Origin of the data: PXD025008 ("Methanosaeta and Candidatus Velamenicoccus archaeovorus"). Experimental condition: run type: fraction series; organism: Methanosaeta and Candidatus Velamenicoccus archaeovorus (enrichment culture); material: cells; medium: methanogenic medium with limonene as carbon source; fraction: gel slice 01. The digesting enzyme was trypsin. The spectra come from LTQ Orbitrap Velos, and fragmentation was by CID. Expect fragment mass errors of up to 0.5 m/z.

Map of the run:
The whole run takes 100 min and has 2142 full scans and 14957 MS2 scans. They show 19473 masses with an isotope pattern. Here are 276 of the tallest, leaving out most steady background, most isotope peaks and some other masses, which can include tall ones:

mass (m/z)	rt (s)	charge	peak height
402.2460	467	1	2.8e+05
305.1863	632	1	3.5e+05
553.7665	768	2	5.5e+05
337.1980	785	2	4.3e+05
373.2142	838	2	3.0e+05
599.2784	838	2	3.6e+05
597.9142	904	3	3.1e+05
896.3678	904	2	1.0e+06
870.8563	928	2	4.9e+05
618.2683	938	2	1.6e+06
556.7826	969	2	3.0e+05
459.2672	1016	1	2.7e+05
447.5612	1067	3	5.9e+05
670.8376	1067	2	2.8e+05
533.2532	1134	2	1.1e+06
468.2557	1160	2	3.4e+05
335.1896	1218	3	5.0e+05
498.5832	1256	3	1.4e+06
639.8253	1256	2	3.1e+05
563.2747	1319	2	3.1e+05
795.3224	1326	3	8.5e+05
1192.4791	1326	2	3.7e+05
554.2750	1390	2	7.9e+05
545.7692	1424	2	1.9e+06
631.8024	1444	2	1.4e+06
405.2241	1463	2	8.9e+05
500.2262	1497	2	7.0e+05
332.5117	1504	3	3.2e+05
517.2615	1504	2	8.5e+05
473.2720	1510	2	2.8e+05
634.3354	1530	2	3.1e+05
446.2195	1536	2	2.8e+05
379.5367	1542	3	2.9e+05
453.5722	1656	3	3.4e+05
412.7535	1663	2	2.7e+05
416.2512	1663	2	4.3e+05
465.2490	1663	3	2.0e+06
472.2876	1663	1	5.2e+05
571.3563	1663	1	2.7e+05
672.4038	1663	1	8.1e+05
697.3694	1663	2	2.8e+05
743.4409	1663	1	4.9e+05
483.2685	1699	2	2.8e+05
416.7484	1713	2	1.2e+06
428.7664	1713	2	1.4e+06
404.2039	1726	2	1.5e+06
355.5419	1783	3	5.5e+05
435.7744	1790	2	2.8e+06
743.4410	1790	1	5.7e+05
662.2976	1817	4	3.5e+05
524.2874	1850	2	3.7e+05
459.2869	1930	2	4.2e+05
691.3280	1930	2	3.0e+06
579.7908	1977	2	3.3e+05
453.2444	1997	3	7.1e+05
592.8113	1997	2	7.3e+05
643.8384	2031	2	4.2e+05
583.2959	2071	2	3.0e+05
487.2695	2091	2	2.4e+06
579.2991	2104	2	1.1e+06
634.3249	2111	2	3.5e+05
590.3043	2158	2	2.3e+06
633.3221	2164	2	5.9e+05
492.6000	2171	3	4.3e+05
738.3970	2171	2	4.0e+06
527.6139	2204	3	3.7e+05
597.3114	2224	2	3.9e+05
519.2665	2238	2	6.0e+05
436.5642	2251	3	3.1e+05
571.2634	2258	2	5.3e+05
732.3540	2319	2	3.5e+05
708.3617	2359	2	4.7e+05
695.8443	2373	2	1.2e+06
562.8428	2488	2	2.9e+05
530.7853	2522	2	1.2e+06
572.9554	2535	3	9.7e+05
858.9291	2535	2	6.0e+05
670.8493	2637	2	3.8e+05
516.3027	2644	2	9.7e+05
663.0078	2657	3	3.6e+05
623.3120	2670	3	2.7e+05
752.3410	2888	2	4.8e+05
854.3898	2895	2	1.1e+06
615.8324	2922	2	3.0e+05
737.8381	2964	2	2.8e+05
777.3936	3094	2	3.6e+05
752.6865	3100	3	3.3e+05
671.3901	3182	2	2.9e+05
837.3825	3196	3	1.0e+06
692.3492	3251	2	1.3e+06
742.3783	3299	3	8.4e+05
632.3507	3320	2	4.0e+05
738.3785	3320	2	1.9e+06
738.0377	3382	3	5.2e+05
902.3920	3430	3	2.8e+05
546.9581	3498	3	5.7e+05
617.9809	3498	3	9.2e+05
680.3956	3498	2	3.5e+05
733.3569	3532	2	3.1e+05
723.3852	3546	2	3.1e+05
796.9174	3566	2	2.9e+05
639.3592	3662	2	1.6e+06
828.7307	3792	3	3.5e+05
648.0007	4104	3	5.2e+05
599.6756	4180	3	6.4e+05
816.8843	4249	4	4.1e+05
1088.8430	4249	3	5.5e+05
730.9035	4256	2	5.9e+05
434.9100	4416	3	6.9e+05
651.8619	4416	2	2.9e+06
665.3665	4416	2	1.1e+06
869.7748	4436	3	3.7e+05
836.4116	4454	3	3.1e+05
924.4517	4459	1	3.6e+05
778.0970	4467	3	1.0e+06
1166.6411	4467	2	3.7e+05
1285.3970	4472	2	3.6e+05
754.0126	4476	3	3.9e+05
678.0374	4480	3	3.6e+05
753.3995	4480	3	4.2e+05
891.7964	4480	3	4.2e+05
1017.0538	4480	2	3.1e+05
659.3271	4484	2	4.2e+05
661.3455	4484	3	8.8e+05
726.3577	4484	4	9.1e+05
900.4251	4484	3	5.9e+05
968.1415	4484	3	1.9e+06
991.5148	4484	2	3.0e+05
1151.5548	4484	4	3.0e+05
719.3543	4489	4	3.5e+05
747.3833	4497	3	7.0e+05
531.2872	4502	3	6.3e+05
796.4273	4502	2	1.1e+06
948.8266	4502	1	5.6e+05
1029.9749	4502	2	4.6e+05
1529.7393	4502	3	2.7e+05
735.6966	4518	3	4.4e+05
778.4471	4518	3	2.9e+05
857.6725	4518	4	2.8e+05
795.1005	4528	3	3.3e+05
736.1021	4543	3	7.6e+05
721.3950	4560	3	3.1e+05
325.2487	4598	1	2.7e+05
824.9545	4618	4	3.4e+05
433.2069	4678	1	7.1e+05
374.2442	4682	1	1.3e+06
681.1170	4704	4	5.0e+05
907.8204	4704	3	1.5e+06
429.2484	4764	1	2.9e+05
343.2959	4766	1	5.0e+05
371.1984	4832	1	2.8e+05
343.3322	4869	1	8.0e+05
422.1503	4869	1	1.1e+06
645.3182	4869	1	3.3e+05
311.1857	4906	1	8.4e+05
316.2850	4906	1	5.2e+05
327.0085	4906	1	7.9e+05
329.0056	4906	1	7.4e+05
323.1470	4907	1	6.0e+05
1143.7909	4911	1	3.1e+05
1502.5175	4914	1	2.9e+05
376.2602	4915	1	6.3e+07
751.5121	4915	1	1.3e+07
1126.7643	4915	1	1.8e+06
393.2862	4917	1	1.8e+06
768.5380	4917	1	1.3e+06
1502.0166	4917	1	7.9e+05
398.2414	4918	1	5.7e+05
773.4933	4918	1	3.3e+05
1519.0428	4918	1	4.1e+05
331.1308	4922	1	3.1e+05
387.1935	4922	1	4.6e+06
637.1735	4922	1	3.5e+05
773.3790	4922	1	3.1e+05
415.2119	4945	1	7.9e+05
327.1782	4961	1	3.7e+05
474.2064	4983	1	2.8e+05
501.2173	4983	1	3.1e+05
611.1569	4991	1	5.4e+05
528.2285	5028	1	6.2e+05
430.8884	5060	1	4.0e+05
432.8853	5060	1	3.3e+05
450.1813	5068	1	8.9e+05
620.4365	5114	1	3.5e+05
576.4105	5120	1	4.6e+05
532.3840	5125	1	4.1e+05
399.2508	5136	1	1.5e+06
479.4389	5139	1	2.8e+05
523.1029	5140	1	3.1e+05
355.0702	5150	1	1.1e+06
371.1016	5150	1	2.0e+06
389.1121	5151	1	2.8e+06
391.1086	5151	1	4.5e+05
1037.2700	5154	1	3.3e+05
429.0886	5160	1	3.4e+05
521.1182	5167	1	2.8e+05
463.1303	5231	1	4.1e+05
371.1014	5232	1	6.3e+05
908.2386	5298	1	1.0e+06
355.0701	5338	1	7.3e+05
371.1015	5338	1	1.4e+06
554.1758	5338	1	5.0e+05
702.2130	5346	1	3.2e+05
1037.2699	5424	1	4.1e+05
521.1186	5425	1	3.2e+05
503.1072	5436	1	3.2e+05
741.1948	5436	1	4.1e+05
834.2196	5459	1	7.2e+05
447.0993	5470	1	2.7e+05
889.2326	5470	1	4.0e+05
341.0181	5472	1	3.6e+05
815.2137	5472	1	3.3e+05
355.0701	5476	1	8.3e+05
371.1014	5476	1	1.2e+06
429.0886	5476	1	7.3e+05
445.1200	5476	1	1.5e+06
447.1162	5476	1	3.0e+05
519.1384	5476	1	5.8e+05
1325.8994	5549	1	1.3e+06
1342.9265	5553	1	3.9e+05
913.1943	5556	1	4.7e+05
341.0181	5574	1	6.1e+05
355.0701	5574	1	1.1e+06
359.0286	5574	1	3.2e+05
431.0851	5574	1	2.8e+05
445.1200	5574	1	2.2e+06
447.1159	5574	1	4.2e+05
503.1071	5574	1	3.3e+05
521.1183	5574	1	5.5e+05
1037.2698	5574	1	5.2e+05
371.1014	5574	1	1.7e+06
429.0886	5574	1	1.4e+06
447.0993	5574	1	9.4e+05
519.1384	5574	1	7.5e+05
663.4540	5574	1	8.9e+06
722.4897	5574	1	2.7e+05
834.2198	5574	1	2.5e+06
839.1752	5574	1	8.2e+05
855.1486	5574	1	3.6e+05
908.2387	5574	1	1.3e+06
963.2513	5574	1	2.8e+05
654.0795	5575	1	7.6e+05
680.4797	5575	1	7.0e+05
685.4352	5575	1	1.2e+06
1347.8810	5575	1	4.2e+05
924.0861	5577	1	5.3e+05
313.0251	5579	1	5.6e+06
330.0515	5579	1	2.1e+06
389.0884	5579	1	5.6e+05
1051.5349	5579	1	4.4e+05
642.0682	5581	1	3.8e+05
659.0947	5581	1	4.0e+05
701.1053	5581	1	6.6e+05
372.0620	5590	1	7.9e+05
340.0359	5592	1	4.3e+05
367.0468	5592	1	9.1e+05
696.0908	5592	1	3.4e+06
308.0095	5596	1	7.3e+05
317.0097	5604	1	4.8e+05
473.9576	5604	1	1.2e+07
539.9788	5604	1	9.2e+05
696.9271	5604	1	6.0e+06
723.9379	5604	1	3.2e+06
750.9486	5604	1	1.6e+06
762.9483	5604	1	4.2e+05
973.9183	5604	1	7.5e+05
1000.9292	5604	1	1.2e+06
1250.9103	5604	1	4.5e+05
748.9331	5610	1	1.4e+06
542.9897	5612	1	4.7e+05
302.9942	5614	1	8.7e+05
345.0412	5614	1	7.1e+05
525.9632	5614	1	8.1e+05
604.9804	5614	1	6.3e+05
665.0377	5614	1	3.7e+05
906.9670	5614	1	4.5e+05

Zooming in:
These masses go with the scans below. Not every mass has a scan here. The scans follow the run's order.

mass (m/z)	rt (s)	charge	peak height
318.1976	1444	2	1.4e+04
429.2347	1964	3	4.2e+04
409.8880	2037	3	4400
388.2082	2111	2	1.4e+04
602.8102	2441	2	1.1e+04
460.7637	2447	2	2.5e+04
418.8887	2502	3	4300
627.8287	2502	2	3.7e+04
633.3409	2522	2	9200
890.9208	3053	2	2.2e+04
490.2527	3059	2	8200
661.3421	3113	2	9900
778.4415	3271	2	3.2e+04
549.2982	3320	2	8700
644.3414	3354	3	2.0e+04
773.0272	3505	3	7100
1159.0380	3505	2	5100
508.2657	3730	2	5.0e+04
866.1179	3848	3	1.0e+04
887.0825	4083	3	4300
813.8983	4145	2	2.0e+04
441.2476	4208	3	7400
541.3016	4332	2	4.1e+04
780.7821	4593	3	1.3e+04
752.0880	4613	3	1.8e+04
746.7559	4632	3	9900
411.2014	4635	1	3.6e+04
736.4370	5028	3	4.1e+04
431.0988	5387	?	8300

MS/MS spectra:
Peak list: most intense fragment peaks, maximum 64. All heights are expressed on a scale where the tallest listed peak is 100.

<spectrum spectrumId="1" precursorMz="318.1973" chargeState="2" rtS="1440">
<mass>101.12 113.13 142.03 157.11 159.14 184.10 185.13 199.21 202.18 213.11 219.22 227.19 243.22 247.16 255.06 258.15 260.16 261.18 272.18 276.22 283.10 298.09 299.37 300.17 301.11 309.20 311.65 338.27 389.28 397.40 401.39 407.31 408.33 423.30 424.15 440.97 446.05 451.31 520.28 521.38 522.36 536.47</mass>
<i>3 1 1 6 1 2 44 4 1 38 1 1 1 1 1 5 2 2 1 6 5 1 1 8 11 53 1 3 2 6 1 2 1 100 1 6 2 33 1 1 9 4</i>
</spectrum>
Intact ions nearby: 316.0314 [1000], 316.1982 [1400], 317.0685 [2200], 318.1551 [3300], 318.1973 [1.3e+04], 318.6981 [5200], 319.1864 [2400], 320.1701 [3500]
Fragment ions: -
Top candidate: not identified

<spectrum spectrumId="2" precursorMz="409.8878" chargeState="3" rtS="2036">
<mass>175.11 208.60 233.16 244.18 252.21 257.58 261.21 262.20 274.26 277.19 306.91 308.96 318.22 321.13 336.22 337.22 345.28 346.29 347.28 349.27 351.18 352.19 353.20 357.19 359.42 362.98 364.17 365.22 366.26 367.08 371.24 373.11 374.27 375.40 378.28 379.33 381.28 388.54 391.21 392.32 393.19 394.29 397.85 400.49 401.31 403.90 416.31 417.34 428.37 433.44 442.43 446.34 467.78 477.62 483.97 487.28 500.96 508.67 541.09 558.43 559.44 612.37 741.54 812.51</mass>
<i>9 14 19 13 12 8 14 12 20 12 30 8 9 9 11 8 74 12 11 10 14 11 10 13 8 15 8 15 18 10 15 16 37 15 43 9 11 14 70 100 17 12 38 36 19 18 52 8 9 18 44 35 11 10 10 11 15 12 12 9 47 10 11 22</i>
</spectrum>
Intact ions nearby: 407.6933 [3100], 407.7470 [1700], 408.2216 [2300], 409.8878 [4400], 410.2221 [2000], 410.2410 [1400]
Fragment ions:
- 175.11: y1
- 274.26: y2
- 345.28: y3
- 416.31: y4
- 487.28: y5
- 308.96: y6 2+
- 366.26: y7 2+
- 541.09: y10 2+
- 261.21: b2
- 612.37: b5
- 306.91: b5 2+
- 371.24: b6 2+
- 442.43: b8 2+
- 397.85: b7-H2O 2+
- 812.51: b7 or y8-H2O
- 417.34: y4 13C
Top candidate: FLHVDEAAAVR
Probability correct: 99%
Next best: none found

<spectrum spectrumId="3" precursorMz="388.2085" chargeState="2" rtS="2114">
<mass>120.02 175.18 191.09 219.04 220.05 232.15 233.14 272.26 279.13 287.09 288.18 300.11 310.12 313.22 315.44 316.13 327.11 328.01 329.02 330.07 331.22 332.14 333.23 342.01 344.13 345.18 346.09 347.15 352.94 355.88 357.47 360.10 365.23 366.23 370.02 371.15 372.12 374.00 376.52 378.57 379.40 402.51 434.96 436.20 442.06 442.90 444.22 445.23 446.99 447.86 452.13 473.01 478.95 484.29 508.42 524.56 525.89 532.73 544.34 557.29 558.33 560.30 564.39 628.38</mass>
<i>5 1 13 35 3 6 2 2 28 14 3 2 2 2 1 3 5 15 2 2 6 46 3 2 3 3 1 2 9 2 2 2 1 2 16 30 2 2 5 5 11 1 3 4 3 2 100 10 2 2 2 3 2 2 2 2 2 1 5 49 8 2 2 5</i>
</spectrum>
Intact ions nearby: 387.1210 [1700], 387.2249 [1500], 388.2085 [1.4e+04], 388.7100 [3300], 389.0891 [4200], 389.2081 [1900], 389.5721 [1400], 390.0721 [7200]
Fragment ions:
- 232.15: y2
- 444.22: y4
- 557.29: y5
- 279.13: y5 2+
- 628.38: y6
- 219.04: b2
- 332.14: b3
- 544.34: b5
- 191.09: a2
- 379.40: precursor-H2O 2+
- 445.23: y4 13C
- 558.33: y5 13C
Top candidate: FALPDGR
Probability correct: 98%
Next best: none found

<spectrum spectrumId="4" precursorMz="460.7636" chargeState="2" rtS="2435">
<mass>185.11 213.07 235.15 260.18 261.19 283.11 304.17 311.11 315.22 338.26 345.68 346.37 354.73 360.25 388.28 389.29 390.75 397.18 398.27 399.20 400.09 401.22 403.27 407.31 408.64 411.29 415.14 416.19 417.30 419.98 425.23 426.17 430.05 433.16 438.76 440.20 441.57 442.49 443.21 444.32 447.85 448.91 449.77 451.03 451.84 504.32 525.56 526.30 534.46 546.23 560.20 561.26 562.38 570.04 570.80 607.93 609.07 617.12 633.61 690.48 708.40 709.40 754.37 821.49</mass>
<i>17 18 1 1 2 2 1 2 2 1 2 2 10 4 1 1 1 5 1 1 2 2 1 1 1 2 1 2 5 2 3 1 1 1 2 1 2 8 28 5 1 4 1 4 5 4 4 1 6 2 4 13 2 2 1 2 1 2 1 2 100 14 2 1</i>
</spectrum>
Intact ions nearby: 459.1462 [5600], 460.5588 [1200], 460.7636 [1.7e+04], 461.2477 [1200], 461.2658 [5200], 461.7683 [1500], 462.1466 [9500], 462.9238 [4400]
Fragment ions:
- 561.26: y5
- 708.40: y6
- 354.73: y6 2+
- 213.07: b2
- 360.25: b3
- 185.11: a2
- 451.84: precursor-H2O 2+
- 562.38: y5 13C
- 709.40: y6 13C
Top candidate: VIFGSLER
Probability correct: 99%
Next best: none found

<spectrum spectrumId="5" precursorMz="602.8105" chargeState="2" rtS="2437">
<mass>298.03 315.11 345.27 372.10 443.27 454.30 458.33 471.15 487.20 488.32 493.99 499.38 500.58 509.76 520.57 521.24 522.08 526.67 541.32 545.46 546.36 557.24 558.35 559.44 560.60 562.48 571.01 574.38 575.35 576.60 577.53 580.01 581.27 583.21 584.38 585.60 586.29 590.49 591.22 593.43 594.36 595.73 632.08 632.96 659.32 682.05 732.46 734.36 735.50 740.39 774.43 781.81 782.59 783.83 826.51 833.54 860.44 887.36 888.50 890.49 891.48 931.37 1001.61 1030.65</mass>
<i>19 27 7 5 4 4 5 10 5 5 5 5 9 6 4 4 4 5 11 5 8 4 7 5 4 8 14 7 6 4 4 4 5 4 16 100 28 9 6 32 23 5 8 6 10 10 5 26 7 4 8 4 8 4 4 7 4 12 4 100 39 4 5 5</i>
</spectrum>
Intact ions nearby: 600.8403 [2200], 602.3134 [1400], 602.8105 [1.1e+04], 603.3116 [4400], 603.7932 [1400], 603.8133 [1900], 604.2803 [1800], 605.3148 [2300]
Fragment ions:
- 345.27: y3
- 458.33: y4
- 734.36: y6
- 890.49: y8
- 509.76: y9 2+
- 315.11: b2
- 372.10: b3
- 471.15: b4
- 860.44: b7
- 931.37: b8
- 298.03: b2-NH3
- 454.30: b4-NH3
- 583.21: b5-NH3
- 443.27: a4
- 593.43: precursor-H2O 2+
- 735.50: y6 13C
- 891.48: y8 13C
Top candidate: WQGVEM[+15.9949]IAVR
Probability correct: 99%
Next best: none found

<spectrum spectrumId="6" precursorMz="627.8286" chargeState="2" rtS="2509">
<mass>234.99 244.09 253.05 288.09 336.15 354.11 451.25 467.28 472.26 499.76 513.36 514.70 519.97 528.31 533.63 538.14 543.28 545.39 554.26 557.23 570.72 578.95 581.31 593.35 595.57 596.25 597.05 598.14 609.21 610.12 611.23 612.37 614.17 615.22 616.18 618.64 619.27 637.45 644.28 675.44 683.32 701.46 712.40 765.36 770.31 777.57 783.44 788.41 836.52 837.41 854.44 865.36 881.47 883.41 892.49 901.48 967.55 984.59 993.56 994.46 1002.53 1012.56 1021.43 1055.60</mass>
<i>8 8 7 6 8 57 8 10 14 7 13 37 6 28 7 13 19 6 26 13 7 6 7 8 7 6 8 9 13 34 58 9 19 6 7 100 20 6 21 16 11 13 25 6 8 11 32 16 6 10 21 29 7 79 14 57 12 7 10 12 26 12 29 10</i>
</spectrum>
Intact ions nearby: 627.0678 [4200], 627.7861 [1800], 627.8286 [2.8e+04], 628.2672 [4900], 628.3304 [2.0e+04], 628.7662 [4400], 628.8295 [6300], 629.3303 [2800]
Fragment ions:
- 253.05: y2
- 354.11: y3
- 467.28: y4
- 554.26: y5
- 611.23: y6
- 712.40: y7
- 783.44: y8
- 854.44: y9
- 967.55: y10
- 288.09: b3
- 472.26: b5
- 543.28: b6
- 644.28: b7
- 701.46: b8
- 788.41: b9
- 901.48: b10
- 1002.53: b11
- 336.15: y3-H2O
- 593.35: y6-H2O
- 765.36: y8-H2O
- 836.52: y9-H2O
- 683.32: b8-H2O
- 770.31: b9-H2O
- 883.41: b10-H2O
- 984.59: b11-H2O
- 618.64: precursor-H2O 2+
- 612.37: y6 13C
Top candidate: GMVLAATGSITPH
Probability correct: 99%
Next best: none found

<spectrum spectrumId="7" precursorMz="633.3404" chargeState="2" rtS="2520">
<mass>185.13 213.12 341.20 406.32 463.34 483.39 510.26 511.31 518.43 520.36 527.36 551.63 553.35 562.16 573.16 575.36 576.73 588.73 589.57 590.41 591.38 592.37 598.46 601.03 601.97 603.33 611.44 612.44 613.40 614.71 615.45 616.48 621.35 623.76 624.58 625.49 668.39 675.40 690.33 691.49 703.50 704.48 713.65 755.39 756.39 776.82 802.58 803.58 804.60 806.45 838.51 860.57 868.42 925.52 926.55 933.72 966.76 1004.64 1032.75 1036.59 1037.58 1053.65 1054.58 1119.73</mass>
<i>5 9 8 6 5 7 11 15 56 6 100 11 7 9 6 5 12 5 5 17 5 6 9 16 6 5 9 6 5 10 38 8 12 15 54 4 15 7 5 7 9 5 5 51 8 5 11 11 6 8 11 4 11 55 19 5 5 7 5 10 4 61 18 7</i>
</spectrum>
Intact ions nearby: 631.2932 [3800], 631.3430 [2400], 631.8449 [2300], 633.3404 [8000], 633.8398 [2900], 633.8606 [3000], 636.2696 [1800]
Fragment ions:
- 406.32: y4
- 553.35: y5
- 668.39: y6
- 755.39: y7
- 868.42: y8
- 925.52: y9
- 463.34: y9 2+
- 1053.65: y10
- 527.36: y10 2+
- 213.12: b2
- 341.20: b3
- 511.31: b5
- 598.46: b6
- 860.57: b8
- 1119.73: b11
- 1036.59: y10-NH3
- 518.43: y10-H2O 2+
- 185.13: a2
- 483.39: a5
- 1004.64: a10
- 624.58: precursor-H2O 2+
- 756.39: y7 13C
- 926.55: y9 13C
- 1037.58: y10-NH3 13C
- 1054.58: y10 13C
Top candidate: IVQGLSDFTASK
Probability correct: 99%
Next best: none found

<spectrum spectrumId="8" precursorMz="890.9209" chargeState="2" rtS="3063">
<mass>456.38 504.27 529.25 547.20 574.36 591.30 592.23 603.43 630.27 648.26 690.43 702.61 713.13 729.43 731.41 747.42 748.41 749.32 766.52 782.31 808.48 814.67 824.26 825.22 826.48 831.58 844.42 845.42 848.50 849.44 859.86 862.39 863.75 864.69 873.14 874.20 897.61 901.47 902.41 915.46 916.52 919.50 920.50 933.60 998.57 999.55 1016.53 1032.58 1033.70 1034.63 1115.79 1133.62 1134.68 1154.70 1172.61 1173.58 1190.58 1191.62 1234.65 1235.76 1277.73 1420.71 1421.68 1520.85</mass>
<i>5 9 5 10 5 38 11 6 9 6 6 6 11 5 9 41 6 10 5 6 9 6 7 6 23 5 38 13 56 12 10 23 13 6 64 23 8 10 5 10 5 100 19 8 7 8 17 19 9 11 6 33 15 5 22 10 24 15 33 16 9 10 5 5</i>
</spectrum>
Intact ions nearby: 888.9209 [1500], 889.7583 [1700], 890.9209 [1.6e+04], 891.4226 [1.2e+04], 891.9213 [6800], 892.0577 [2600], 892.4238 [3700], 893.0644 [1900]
Fragment ions:
- 504.27: y4
- 591.30: y5
- 690.43: y6
- 747.42: y7
- 848.50: y8
- 919.50: y9
- 1032.58: y10
- 1133.62: y11
- 1234.65: y12
- 1420.71: y13
- 547.20: b5
- 648.26: b6
- 749.32: b7
- 862.39: b8
- 933.60: b9
- 1034.63: b10
- 1190.58: b12
- 1277.73: b13
- 1520.85: b15
- 574.36: y5-NH3
- 729.43: y7-H2O
- 901.47: y9-H2O
- 529.25: b5-H2O
- 630.27: b6-H2O
- 731.41: b7-H2O
- 844.42: b8-H2O
- 915.46: b9-H2O
- 1016.53: b10-H2O
- 1172.61: b12-H2O
- 592.23: y5 13C
- 748.41: y7 13C
- 845.42: b8-H2O 13C
- 849.44: y8 13C
- 916.52: b9-H2O 13C
- 920.50: y9 13C
- 1033.70: y10 13C
- 1134.68: y11 13C
- 1173.58: b12-H2O 13C
- 1191.62: b12 13C
- 1235.76: y12 13C
- 1421.68: y13 13C
Top candidate: DGSTWTTIATGVSNENK
Probability correct: 99%
Next best: none found

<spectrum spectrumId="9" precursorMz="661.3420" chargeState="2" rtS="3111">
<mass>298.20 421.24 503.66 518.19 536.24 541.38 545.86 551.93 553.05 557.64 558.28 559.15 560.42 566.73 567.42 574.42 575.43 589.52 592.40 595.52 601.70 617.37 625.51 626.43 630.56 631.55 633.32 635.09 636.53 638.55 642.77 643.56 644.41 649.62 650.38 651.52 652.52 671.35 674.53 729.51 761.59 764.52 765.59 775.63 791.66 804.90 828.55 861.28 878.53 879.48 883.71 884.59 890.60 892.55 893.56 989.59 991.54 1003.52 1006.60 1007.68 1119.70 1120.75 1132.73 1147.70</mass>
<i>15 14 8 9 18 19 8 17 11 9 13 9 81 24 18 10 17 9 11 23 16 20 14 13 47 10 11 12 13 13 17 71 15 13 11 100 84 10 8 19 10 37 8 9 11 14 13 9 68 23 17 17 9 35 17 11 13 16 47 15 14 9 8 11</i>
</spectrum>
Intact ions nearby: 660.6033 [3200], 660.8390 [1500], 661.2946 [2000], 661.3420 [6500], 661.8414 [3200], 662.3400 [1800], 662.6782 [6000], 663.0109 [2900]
Fragment ions:
- 421.24: y3
- 536.24: y4
- 651.52: y5
- 764.52: y6
- 878.53: y7
- 1006.60: y8
- 1119.70: y9
- 560.42: y9 2+
- 558.28: b5
- 1147.70: b10
- 989.59: y8-NH3
- 298.20: b3-H2O
- 541.38: b5-NH3
- 765.59: y6 13C
- 879.48: y7 13C
- 1007.68: y8 13C
- 1120.75: y9 13C
Top candidate: TTLQNIDDFVR
Probability correct: 99%
Next best: none found

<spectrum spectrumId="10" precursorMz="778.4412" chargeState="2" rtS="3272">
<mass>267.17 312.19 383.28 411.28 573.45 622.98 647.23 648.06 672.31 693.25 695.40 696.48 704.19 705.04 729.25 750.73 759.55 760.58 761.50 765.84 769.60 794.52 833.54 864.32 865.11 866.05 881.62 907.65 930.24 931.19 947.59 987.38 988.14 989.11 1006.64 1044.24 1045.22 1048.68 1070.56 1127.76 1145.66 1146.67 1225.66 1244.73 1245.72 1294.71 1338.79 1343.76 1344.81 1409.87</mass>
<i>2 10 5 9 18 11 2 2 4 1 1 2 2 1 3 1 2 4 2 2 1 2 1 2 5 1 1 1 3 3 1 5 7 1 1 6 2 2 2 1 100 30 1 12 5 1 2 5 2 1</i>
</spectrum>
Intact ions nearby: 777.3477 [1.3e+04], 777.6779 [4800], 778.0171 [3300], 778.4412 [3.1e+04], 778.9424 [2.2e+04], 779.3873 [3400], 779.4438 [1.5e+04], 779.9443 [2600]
Fragment ions:
- 1048.68: y9
- 1145.66: y10
- 573.45: y10 2+
- 1244.73: y11
- 622.98: y11 2+
- 1343.76: y12
- 672.31: y12 2+
- 312.19: b3
- 411.28: b4
- 1225.66: b11
- 1338.79: b12
- 383.28: a4
- 1146.67: y10 13C
- 1245.72: y11 13C
- 1344.81: y12 13C
Top candidate: VLVVPTNEELMIAK
Probability correct: 99%
Next best: none found

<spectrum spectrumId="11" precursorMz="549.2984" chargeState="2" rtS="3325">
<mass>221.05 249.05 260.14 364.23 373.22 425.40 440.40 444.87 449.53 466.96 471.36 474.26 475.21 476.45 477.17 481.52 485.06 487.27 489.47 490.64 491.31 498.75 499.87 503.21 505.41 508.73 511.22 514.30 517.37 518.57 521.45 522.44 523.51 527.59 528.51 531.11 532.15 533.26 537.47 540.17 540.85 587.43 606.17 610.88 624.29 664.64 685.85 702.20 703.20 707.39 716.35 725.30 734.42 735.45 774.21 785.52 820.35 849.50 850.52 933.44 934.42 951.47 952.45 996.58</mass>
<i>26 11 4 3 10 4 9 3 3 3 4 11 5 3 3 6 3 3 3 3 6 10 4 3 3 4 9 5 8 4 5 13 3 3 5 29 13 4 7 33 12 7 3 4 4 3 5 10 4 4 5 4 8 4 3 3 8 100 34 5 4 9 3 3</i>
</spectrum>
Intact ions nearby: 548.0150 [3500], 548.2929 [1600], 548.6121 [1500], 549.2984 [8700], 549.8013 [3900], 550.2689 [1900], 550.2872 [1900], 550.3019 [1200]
Fragment ions:
- 260.14: y2
- 373.22: y3
- 474.26: y4
- 587.43: y5
- 734.42: y6
- 849.50: y7
- 996.58: y8
- 498.75: y8 2+
- 249.05: b2
- 364.23: b3
- 511.22: b4
- 624.29: b5
- 725.30: b6
- 951.47: b8
- 716.35: y6-H2O
- 606.17: b5-H2O
- 820.35: b7-H2O
- 933.44: b8-H2O
- 221.05: a2
- 540.17: precursor-H2O 2+
- 475.21: y4 13C
- 735.45: y6 13C
- 850.52: y7 13C
- 934.42: b8-H2O 13C
- 952.45: b8 13C
Top candidate: TFDM[+15.9949]LTLLK
Probability correct: 99%
Next best: none found

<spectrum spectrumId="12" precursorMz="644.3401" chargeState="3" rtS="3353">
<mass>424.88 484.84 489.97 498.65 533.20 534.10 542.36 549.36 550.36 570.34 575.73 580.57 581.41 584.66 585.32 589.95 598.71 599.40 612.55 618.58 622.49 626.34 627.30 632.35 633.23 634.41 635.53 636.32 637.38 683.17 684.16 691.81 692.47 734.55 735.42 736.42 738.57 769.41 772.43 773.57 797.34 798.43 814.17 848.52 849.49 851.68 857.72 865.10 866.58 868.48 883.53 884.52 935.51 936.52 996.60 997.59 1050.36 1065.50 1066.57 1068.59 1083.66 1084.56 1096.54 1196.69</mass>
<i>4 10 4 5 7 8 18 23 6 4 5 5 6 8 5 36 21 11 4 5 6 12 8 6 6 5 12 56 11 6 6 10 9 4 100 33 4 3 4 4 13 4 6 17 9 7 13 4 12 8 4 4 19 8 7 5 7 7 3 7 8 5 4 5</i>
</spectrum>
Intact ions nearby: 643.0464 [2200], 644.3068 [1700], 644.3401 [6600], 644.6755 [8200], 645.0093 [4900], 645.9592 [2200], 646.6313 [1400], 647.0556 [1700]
Fragment ions:
- 549.36: y5
- 636.32: y6
- 735.42: y7
- 848.52: y8
- 935.51: y9
- 866.58: y16 2+
- 769.41: b7
- 883.53: b8
- 996.60: b9
- 1083.66: b10
- 542.36: b10 2+
- 1196.69: b11
- 598.71: b11 2+
- 691.81: b13 2+
- 1065.50: b10-H2O
- 589.95: b11-H2O 2+
- 550.36: y5 13C
- 637.38: y6 13C
- 736.42: y7 13C
- 849.49: y8 13C
- 936.52: y9 13C
- 997.59: b9 13C
- 1084.56: b10 13C
Top candidate: AKPEDVENLSIVSPFTGK
Probability correct: 99%
Next best: none found

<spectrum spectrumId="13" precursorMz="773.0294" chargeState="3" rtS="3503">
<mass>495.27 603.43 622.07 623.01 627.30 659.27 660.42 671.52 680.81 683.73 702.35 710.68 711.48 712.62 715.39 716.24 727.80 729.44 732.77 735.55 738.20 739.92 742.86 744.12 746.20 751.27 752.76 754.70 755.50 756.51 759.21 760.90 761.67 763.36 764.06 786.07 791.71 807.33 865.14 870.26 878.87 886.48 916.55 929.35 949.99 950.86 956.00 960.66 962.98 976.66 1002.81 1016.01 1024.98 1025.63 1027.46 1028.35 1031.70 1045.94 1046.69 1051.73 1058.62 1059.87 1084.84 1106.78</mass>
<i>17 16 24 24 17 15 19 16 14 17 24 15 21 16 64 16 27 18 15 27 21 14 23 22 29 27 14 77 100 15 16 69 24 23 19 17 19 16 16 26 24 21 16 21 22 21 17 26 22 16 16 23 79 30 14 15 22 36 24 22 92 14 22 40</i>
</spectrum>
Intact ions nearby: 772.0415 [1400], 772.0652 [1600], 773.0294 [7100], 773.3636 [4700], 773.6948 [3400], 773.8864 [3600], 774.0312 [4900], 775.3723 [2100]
Fragment ions:
- 865.14: y14 2+
- 660.42: b6
- 622.07: b11 2+
- 671.52: b12 2+
- 735.55: b13 2+
- 786.07: b14 2+
- 878.87: b15 2+
- 960.66: b16 2+
- 1024.98: b17 2+
- 1106.78: b18 2+
Top candidate: M[+15.9949]VENVAKEEPVVQTWYEYS
Probability correct: 99%
Next best: none found

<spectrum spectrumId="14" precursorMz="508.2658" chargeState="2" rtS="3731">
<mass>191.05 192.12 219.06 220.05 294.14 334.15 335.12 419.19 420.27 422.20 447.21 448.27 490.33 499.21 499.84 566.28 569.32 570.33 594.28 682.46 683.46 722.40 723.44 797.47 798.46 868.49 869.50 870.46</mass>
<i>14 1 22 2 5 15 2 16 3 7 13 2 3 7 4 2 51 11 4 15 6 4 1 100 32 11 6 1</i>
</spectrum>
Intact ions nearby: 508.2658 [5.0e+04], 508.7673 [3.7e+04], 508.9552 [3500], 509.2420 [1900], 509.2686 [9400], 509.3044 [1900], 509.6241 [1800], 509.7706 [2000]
Fragment ions:
- 294.14: y2
- 422.20: y3
- 569.32: y4
- 682.46: y5
- 797.47: y6
- 868.49: y7
- 219.06: b2
- 334.15: b3
- 447.21: b4
- 594.28: b5
- 722.40: b6
- 191.05: a2
- 419.19: a4
- 499.21: precursor-H2O 2+
- 448.27: b4 13C
- 570.33: y4 13C
- 683.46: y5 13C
- 723.44: b6 13C
- 798.46: y6 13C
Top candidate: FADIFQFK
Probability correct: 99%
Next best: none found

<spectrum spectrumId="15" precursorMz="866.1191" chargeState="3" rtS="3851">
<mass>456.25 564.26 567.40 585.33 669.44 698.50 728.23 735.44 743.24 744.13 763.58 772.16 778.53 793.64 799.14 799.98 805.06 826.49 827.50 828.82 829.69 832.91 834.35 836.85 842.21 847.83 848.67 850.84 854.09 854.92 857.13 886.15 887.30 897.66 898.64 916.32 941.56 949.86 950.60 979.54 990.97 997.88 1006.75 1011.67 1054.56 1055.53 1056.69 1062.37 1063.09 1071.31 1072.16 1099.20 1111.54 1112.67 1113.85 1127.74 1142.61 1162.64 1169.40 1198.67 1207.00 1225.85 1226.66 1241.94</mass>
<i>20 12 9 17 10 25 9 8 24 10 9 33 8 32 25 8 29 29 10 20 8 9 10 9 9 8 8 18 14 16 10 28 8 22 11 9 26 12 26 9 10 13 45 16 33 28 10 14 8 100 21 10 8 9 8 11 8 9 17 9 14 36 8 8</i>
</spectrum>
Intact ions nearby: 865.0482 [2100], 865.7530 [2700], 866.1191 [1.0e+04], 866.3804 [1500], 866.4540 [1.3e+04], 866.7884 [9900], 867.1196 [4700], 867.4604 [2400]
Fragment ions:
- 456.25: y4
- 585.33: y5
- 698.50: y6
- 826.49: y7
- 897.66: y8
- 1011.67: y9
- 1112.67: y10
- 772.16: y14 2+
- 1207.00: y21 2+
- 805.06: y21 3+
- 778.53: b7
- 941.56: b8
- 1054.56: b9
- 1111.54: b10
- 669.44: b12 2+
- 793.64: b14 2+
- 850.84: b15 2+
- 886.15: b16 2+
- 1006.75: b18 2+
- 1071.31: b19 2+
- 1169.40: b21 2+
- 1225.85: b22 2+
- 567.40: y5-H2O
- 743.24: b13 2+ or y13 2+
- 828.82: y15 2+ or y22 3+
- 827.50: y7 13C
- 898.64: y8 13C
- 1055.53: b9 13C
- 1113.85: y10 13C
Top candidate: IAPMEHVYLGPEFTNAQIEPVLK
Probability correct: 99%
Next best: none found

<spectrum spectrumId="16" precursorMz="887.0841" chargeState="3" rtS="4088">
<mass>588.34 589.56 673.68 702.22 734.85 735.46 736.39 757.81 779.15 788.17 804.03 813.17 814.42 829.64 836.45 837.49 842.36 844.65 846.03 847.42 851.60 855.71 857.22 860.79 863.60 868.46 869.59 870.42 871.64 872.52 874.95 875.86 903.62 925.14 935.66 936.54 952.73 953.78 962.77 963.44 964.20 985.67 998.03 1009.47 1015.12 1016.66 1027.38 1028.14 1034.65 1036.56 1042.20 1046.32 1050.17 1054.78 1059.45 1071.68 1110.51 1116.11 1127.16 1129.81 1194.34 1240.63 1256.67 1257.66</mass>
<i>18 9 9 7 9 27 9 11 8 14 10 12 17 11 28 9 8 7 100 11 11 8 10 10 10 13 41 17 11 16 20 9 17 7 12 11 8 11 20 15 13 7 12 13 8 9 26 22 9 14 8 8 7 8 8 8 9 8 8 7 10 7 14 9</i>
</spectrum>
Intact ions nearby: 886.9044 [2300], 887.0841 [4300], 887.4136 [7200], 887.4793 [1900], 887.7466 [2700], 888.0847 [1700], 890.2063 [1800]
Fragment ions:
- 588.34: y5
- 735.46: y6
- 836.45: y7
- 935.66: y8
- 1036.56: y9
- 1256.67: y11
- 1240.63: b12
- 1110.51: b11-NH3
- 903.62: b17-H2O 2+
- 868.46: a8
- 736.39: y6 13C
- 837.49: y7 13C
- 1257.66: y11 13C
Top candidate: VAANM[+15.9949]TEYSSGLYGYTVTFPASWK
Probability correct: 90%
Next best: none found

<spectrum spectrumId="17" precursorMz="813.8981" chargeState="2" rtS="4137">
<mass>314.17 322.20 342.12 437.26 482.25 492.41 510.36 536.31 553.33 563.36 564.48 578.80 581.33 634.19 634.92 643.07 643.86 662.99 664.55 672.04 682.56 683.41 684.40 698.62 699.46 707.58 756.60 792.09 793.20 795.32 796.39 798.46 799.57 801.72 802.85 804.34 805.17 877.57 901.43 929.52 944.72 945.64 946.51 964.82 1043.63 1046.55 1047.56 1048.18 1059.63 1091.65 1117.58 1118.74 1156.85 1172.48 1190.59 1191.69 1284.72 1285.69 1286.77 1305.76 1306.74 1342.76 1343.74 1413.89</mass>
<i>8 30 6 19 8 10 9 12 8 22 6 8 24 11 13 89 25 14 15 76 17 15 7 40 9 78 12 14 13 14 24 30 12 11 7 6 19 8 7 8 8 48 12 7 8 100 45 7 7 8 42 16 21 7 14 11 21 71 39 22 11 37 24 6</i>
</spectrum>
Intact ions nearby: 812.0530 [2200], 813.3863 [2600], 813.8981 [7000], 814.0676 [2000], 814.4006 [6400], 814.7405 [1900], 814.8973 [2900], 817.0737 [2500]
Fragment ions:
- 322.20: y2
- 437.26: y3
- 536.31: y4
- 683.41: y5
- 798.46: y6
- 945.64: y7
- 1046.55: y8
- 1117.58: y9
- 1285.69: y11
- 1342.76: y12
- 672.04: y12 2+
- 1413.89: y13
- 707.58: y13 2+
- 342.12: b5
- 510.36: b7
- 581.33: b8
- 682.56: b9
- 1091.65: b12
- 1190.59: b13
- 1305.76: b14
- 662.99: y12-H2O 2+
- 492.41: b7-H2O
- 563.36: b8-H2O
- 314.17: a5
- 482.25: a7
- 553.33: a8
- 805.17: precursor-H2O 2+
- 564.48: b8-H2O 13C
- 684.40: y5 13C
- 799.57: y6 13C
- 946.51: y7 13C
- 1047.56: y8 13C
- 1118.74: y9 13C
- 1191.69: b13 13C
- 1286.77: y11 13C
- 1306.74: b14 13C
- 1343.74: y12 13C
Top candidate: GGVAGPAATFDFVDFR
Probability correct: 99%
Next best: none found

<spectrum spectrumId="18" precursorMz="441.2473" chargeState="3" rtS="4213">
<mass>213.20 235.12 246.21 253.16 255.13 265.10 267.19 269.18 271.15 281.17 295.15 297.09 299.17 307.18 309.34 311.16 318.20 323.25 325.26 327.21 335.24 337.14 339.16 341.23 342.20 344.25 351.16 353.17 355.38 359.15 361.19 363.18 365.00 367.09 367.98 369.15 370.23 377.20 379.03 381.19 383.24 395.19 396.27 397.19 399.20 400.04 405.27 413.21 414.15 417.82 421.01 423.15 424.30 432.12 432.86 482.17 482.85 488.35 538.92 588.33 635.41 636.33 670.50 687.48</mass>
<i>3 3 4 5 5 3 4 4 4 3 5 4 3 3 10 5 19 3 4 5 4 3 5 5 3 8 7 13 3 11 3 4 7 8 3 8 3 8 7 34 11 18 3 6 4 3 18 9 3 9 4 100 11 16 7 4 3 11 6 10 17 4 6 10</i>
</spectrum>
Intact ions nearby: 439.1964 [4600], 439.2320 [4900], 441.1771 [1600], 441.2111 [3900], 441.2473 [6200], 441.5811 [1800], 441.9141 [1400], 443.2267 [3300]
Fragment ions:
- 246.21: y2
- 488.35: y4
- 635.41: y5
- 318.20: y5 2+
- 299.17: b3
- 588.33: b6
- 687.48: b7
- 417.82: b8 2+
- 281.17: b3-H2O
- 353.17: b4-NH3
- 636.33: y5 13C
Top candidate: INAAAFVFEIAR
Probability correct: 99%
Next best: none found

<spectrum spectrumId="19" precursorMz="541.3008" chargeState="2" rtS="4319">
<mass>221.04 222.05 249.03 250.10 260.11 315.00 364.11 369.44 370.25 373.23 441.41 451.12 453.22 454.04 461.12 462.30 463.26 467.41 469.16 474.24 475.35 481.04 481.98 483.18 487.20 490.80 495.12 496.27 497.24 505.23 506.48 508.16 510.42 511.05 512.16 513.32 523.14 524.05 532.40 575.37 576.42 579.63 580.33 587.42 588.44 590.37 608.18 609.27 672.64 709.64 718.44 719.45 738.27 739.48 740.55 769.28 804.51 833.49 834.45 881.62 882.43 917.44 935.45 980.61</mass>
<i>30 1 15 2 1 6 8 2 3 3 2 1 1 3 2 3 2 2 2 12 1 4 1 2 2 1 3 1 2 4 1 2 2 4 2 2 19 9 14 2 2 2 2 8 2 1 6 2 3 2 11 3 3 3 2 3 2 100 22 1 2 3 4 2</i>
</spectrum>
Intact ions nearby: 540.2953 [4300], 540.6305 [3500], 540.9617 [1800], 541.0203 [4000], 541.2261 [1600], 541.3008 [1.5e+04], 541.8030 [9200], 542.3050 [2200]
Compared with scan 11, the neutral mass is about 16.00 Da lighter. Recurring here: that scan's b2, b3, y3, y4 and y5. Shifted by that mass: that scan's b4 to 495.12, b5 to 608.18, b8 to 935.45, y6 to 718.44, y7 to 833.49.
Fragment ions:
- 373.23: y3
- 474.24: y4
- 587.42: y5
- 718.44: y6
- 833.49: y7
- 980.61: y8
- 249.03: b2
- 364.11: b3
- 495.12: b4
- 608.18: b5
- 935.45: b8
- 917.44: b8-H2O
- 221.04: a2
- 532.40: precursor-H2O 2+
- 475.35: y4 13C
- 496.27: b4 13C
- 588.44: y5 13C
- 609.27: b5 13C
- 719.45: y6 13C
- 834.45: y7 13C
Top candidate: TFDMLTLLK
Probability correct: 99%
Next best: none found

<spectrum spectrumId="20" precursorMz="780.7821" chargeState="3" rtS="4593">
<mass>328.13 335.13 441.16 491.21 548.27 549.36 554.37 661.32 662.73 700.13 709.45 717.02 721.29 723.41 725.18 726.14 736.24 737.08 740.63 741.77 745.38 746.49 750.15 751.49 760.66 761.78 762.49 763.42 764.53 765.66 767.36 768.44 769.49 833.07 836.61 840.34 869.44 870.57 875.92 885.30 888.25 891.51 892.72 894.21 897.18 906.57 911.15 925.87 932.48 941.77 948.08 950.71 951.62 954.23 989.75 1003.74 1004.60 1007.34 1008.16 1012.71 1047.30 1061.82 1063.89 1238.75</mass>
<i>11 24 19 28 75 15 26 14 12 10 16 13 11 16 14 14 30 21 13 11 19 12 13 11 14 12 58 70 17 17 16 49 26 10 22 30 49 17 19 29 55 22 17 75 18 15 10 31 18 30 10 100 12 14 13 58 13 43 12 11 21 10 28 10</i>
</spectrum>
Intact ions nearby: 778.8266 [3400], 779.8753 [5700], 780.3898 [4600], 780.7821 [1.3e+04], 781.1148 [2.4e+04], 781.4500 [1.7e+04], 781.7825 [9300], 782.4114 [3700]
Fragment ions:
- 335.13: y3
- 491.21: y5
- 548.27: y6
- 661.32: y7
- 762.49: y8
- 891.51: y9
- 736.24: y15 2+
- 836.61: y17 2+
- 894.21: y18 2+
- 950.71: y19 2+
- 1007.34: y20 2+
- 1063.89: y21 2+
- 328.13: b3
- 441.16: b4
- 554.37: b5
- 768.44: b7
- 869.44: b8
- 897.18: b17 2+
- 925.87: b18 2+
- 954.23: b19 2+
- 1003.74: b20 2+
- 1047.30: b21 2+
- 745.38: y8-NH3
- 888.25: b17-H2O 2+
- 549.36: y6 13C
- 746.49: y8-NH3 13C
- 769.49: b7 13C
- 870.57: b8 13C
Top candidate: DVLLLDVTPLSLGIETLGGVSTK
Probability correct: 99%
Next best: none found

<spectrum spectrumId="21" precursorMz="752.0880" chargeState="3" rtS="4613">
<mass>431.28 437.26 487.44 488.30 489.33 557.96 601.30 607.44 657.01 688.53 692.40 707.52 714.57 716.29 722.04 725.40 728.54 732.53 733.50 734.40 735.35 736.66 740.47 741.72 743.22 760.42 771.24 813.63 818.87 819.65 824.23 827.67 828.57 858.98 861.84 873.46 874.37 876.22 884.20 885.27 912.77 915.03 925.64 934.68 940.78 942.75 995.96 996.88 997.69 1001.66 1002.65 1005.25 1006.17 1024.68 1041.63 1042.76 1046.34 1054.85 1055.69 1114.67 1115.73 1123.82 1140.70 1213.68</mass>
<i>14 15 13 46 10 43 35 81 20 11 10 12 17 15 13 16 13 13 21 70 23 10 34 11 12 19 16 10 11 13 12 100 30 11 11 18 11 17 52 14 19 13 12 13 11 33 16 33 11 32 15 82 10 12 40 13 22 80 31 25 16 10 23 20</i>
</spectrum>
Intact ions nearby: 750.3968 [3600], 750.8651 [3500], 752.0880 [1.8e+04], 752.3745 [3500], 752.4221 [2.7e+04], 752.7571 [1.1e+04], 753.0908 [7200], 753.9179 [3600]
Fragment ions:
- 431.28: y4
- 488.30: y5
- 601.30: y6
- 714.57: y7
- 828.57: y8
- 942.75: y9
- 1041.63: y10
- 1140.70: y11
- 760.42: b7
- 873.46: b8
- 1001.66: b9
- 1114.67: b10
- 557.96: b10 2+
- 1213.68: b11
- 607.44: b11 2+
- 657.01: b12 2+
- 771.24: b14 2+
- 827.67: b15 2+
- 884.20: b16 2+
- 912.77: b17 2+
- 1005.25: b19 2+
- 1054.85: b20 2+
- 489.33: y5 13C
- 874.37: b8 13C
- 1002.65: b9 13C
- 1042.76: y10 13C
- 1115.73: b10 13C
Top candidate: VM[+15.9949]ADVDLLQIVVNNLIGNAVK
Probability correct: 99%
Next best: none found

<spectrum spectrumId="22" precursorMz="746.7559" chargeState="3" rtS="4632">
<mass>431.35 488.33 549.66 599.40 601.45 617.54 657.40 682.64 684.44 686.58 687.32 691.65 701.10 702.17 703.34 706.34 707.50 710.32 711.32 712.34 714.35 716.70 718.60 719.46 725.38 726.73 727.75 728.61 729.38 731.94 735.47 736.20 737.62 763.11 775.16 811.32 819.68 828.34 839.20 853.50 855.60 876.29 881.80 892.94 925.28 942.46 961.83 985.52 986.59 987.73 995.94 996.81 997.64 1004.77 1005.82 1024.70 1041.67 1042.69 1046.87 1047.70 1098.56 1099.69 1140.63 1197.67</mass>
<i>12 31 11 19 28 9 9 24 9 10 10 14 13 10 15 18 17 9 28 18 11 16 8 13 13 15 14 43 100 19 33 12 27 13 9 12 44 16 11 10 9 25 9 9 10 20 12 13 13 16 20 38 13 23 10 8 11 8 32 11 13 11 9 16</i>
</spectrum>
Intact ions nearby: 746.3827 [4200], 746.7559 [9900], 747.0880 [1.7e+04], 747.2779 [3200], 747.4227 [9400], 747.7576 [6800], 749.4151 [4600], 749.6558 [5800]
Relative to scan 21, this peptide measures about 16.00 Da lighter. Shared peaks include scan 21's y4, y5, y6, y7, y8, y9, y10 and y11. Moved by the same mass, divided by the ion's charge: that scan's b9 to 985.52, b10 to 1098.56, b11 to 1197.67, b11 2+ to 599.40, b14 2+ to 763.11.
Fragment ions:
- 431.35: y4
- 488.33: y5
- 601.45: y6
- 714.35: y7
- 828.34: y8
- 942.46: y9
- 1041.67: y10
- 1140.63: y11
- 691.65: y13 2+
- 1004.77: y19 2+
- 985.52: b9
- 1098.56: b10
- 1197.67: b11
- 599.40: b11 2+
- 763.11: b14 2+
- 819.68: b15 2+
- 876.29: b16 2+
- 961.83: b18 2+
- 996.81: b19 2+
- 1046.87: b20 2+
- 1042.69: y10 13C
- 1099.69: b10 13C
Top candidate: VMADVDLLQIVVNNLIGNAVK
Probability correct: 99%
Next best: none found

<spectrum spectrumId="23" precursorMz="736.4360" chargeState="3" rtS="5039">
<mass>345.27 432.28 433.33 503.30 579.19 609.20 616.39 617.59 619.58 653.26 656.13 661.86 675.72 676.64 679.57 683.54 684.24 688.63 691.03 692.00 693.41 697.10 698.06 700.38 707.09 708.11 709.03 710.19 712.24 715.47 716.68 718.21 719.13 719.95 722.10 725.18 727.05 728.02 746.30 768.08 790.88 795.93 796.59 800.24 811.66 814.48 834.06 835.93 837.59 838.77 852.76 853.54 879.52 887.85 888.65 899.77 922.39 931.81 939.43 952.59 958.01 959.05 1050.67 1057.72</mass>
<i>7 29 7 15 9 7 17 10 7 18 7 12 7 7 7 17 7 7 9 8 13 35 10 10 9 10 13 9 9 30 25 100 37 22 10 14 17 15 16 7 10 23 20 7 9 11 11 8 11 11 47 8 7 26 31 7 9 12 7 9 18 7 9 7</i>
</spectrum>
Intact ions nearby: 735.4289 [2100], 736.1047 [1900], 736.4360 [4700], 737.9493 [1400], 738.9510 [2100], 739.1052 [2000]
Fragment ions: -
Top candidate: not identified

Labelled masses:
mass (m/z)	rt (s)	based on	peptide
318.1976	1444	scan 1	not assigned
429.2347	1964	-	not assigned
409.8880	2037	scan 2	FLHVDEAAAVR
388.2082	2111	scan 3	FALPDGR
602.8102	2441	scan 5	WQGVEM[+15.9949]IAVR
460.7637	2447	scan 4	VIFGSLER
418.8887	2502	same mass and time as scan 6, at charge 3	GMVLAATGSITPH
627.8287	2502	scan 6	GMVLAATGSITPH
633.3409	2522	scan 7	IVQGLSDFTASK
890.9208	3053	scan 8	DGSTWTTIATGVSNENK
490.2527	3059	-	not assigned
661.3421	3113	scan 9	TTLQNIDDFVR
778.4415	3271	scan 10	VLVVPTNEELMIAK
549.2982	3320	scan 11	TFDM[+15.9949]LTLLK
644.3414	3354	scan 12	AKPEDVENLSIVSPFTGK
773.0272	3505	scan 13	M[+15.9949]VENVAKEEPVVQTWYEYS
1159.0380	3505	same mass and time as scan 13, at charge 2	M[+15.9949]VENVAKEEPVVQTWYEYS
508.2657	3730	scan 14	FADIFQFK
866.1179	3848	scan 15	IAPMEHVYLGPEFTNAQIEPVLK
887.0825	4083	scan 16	VAANM[+15.9949]TEYSSGLYGYTVTFPASWK
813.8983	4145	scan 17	GGVAGPAATFDFVDFR
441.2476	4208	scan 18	INAAAFVFEIAR
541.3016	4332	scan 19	TFDMLTLLK
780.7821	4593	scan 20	DVLLLDVTPLSLGIETLGGVSTK
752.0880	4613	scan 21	VM[+15.9949]ADVDLLQIVVNNLIGNAVK
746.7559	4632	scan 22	VMADVDLLQIVVNNLIGNAVK
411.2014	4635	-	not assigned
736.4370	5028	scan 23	not assigned
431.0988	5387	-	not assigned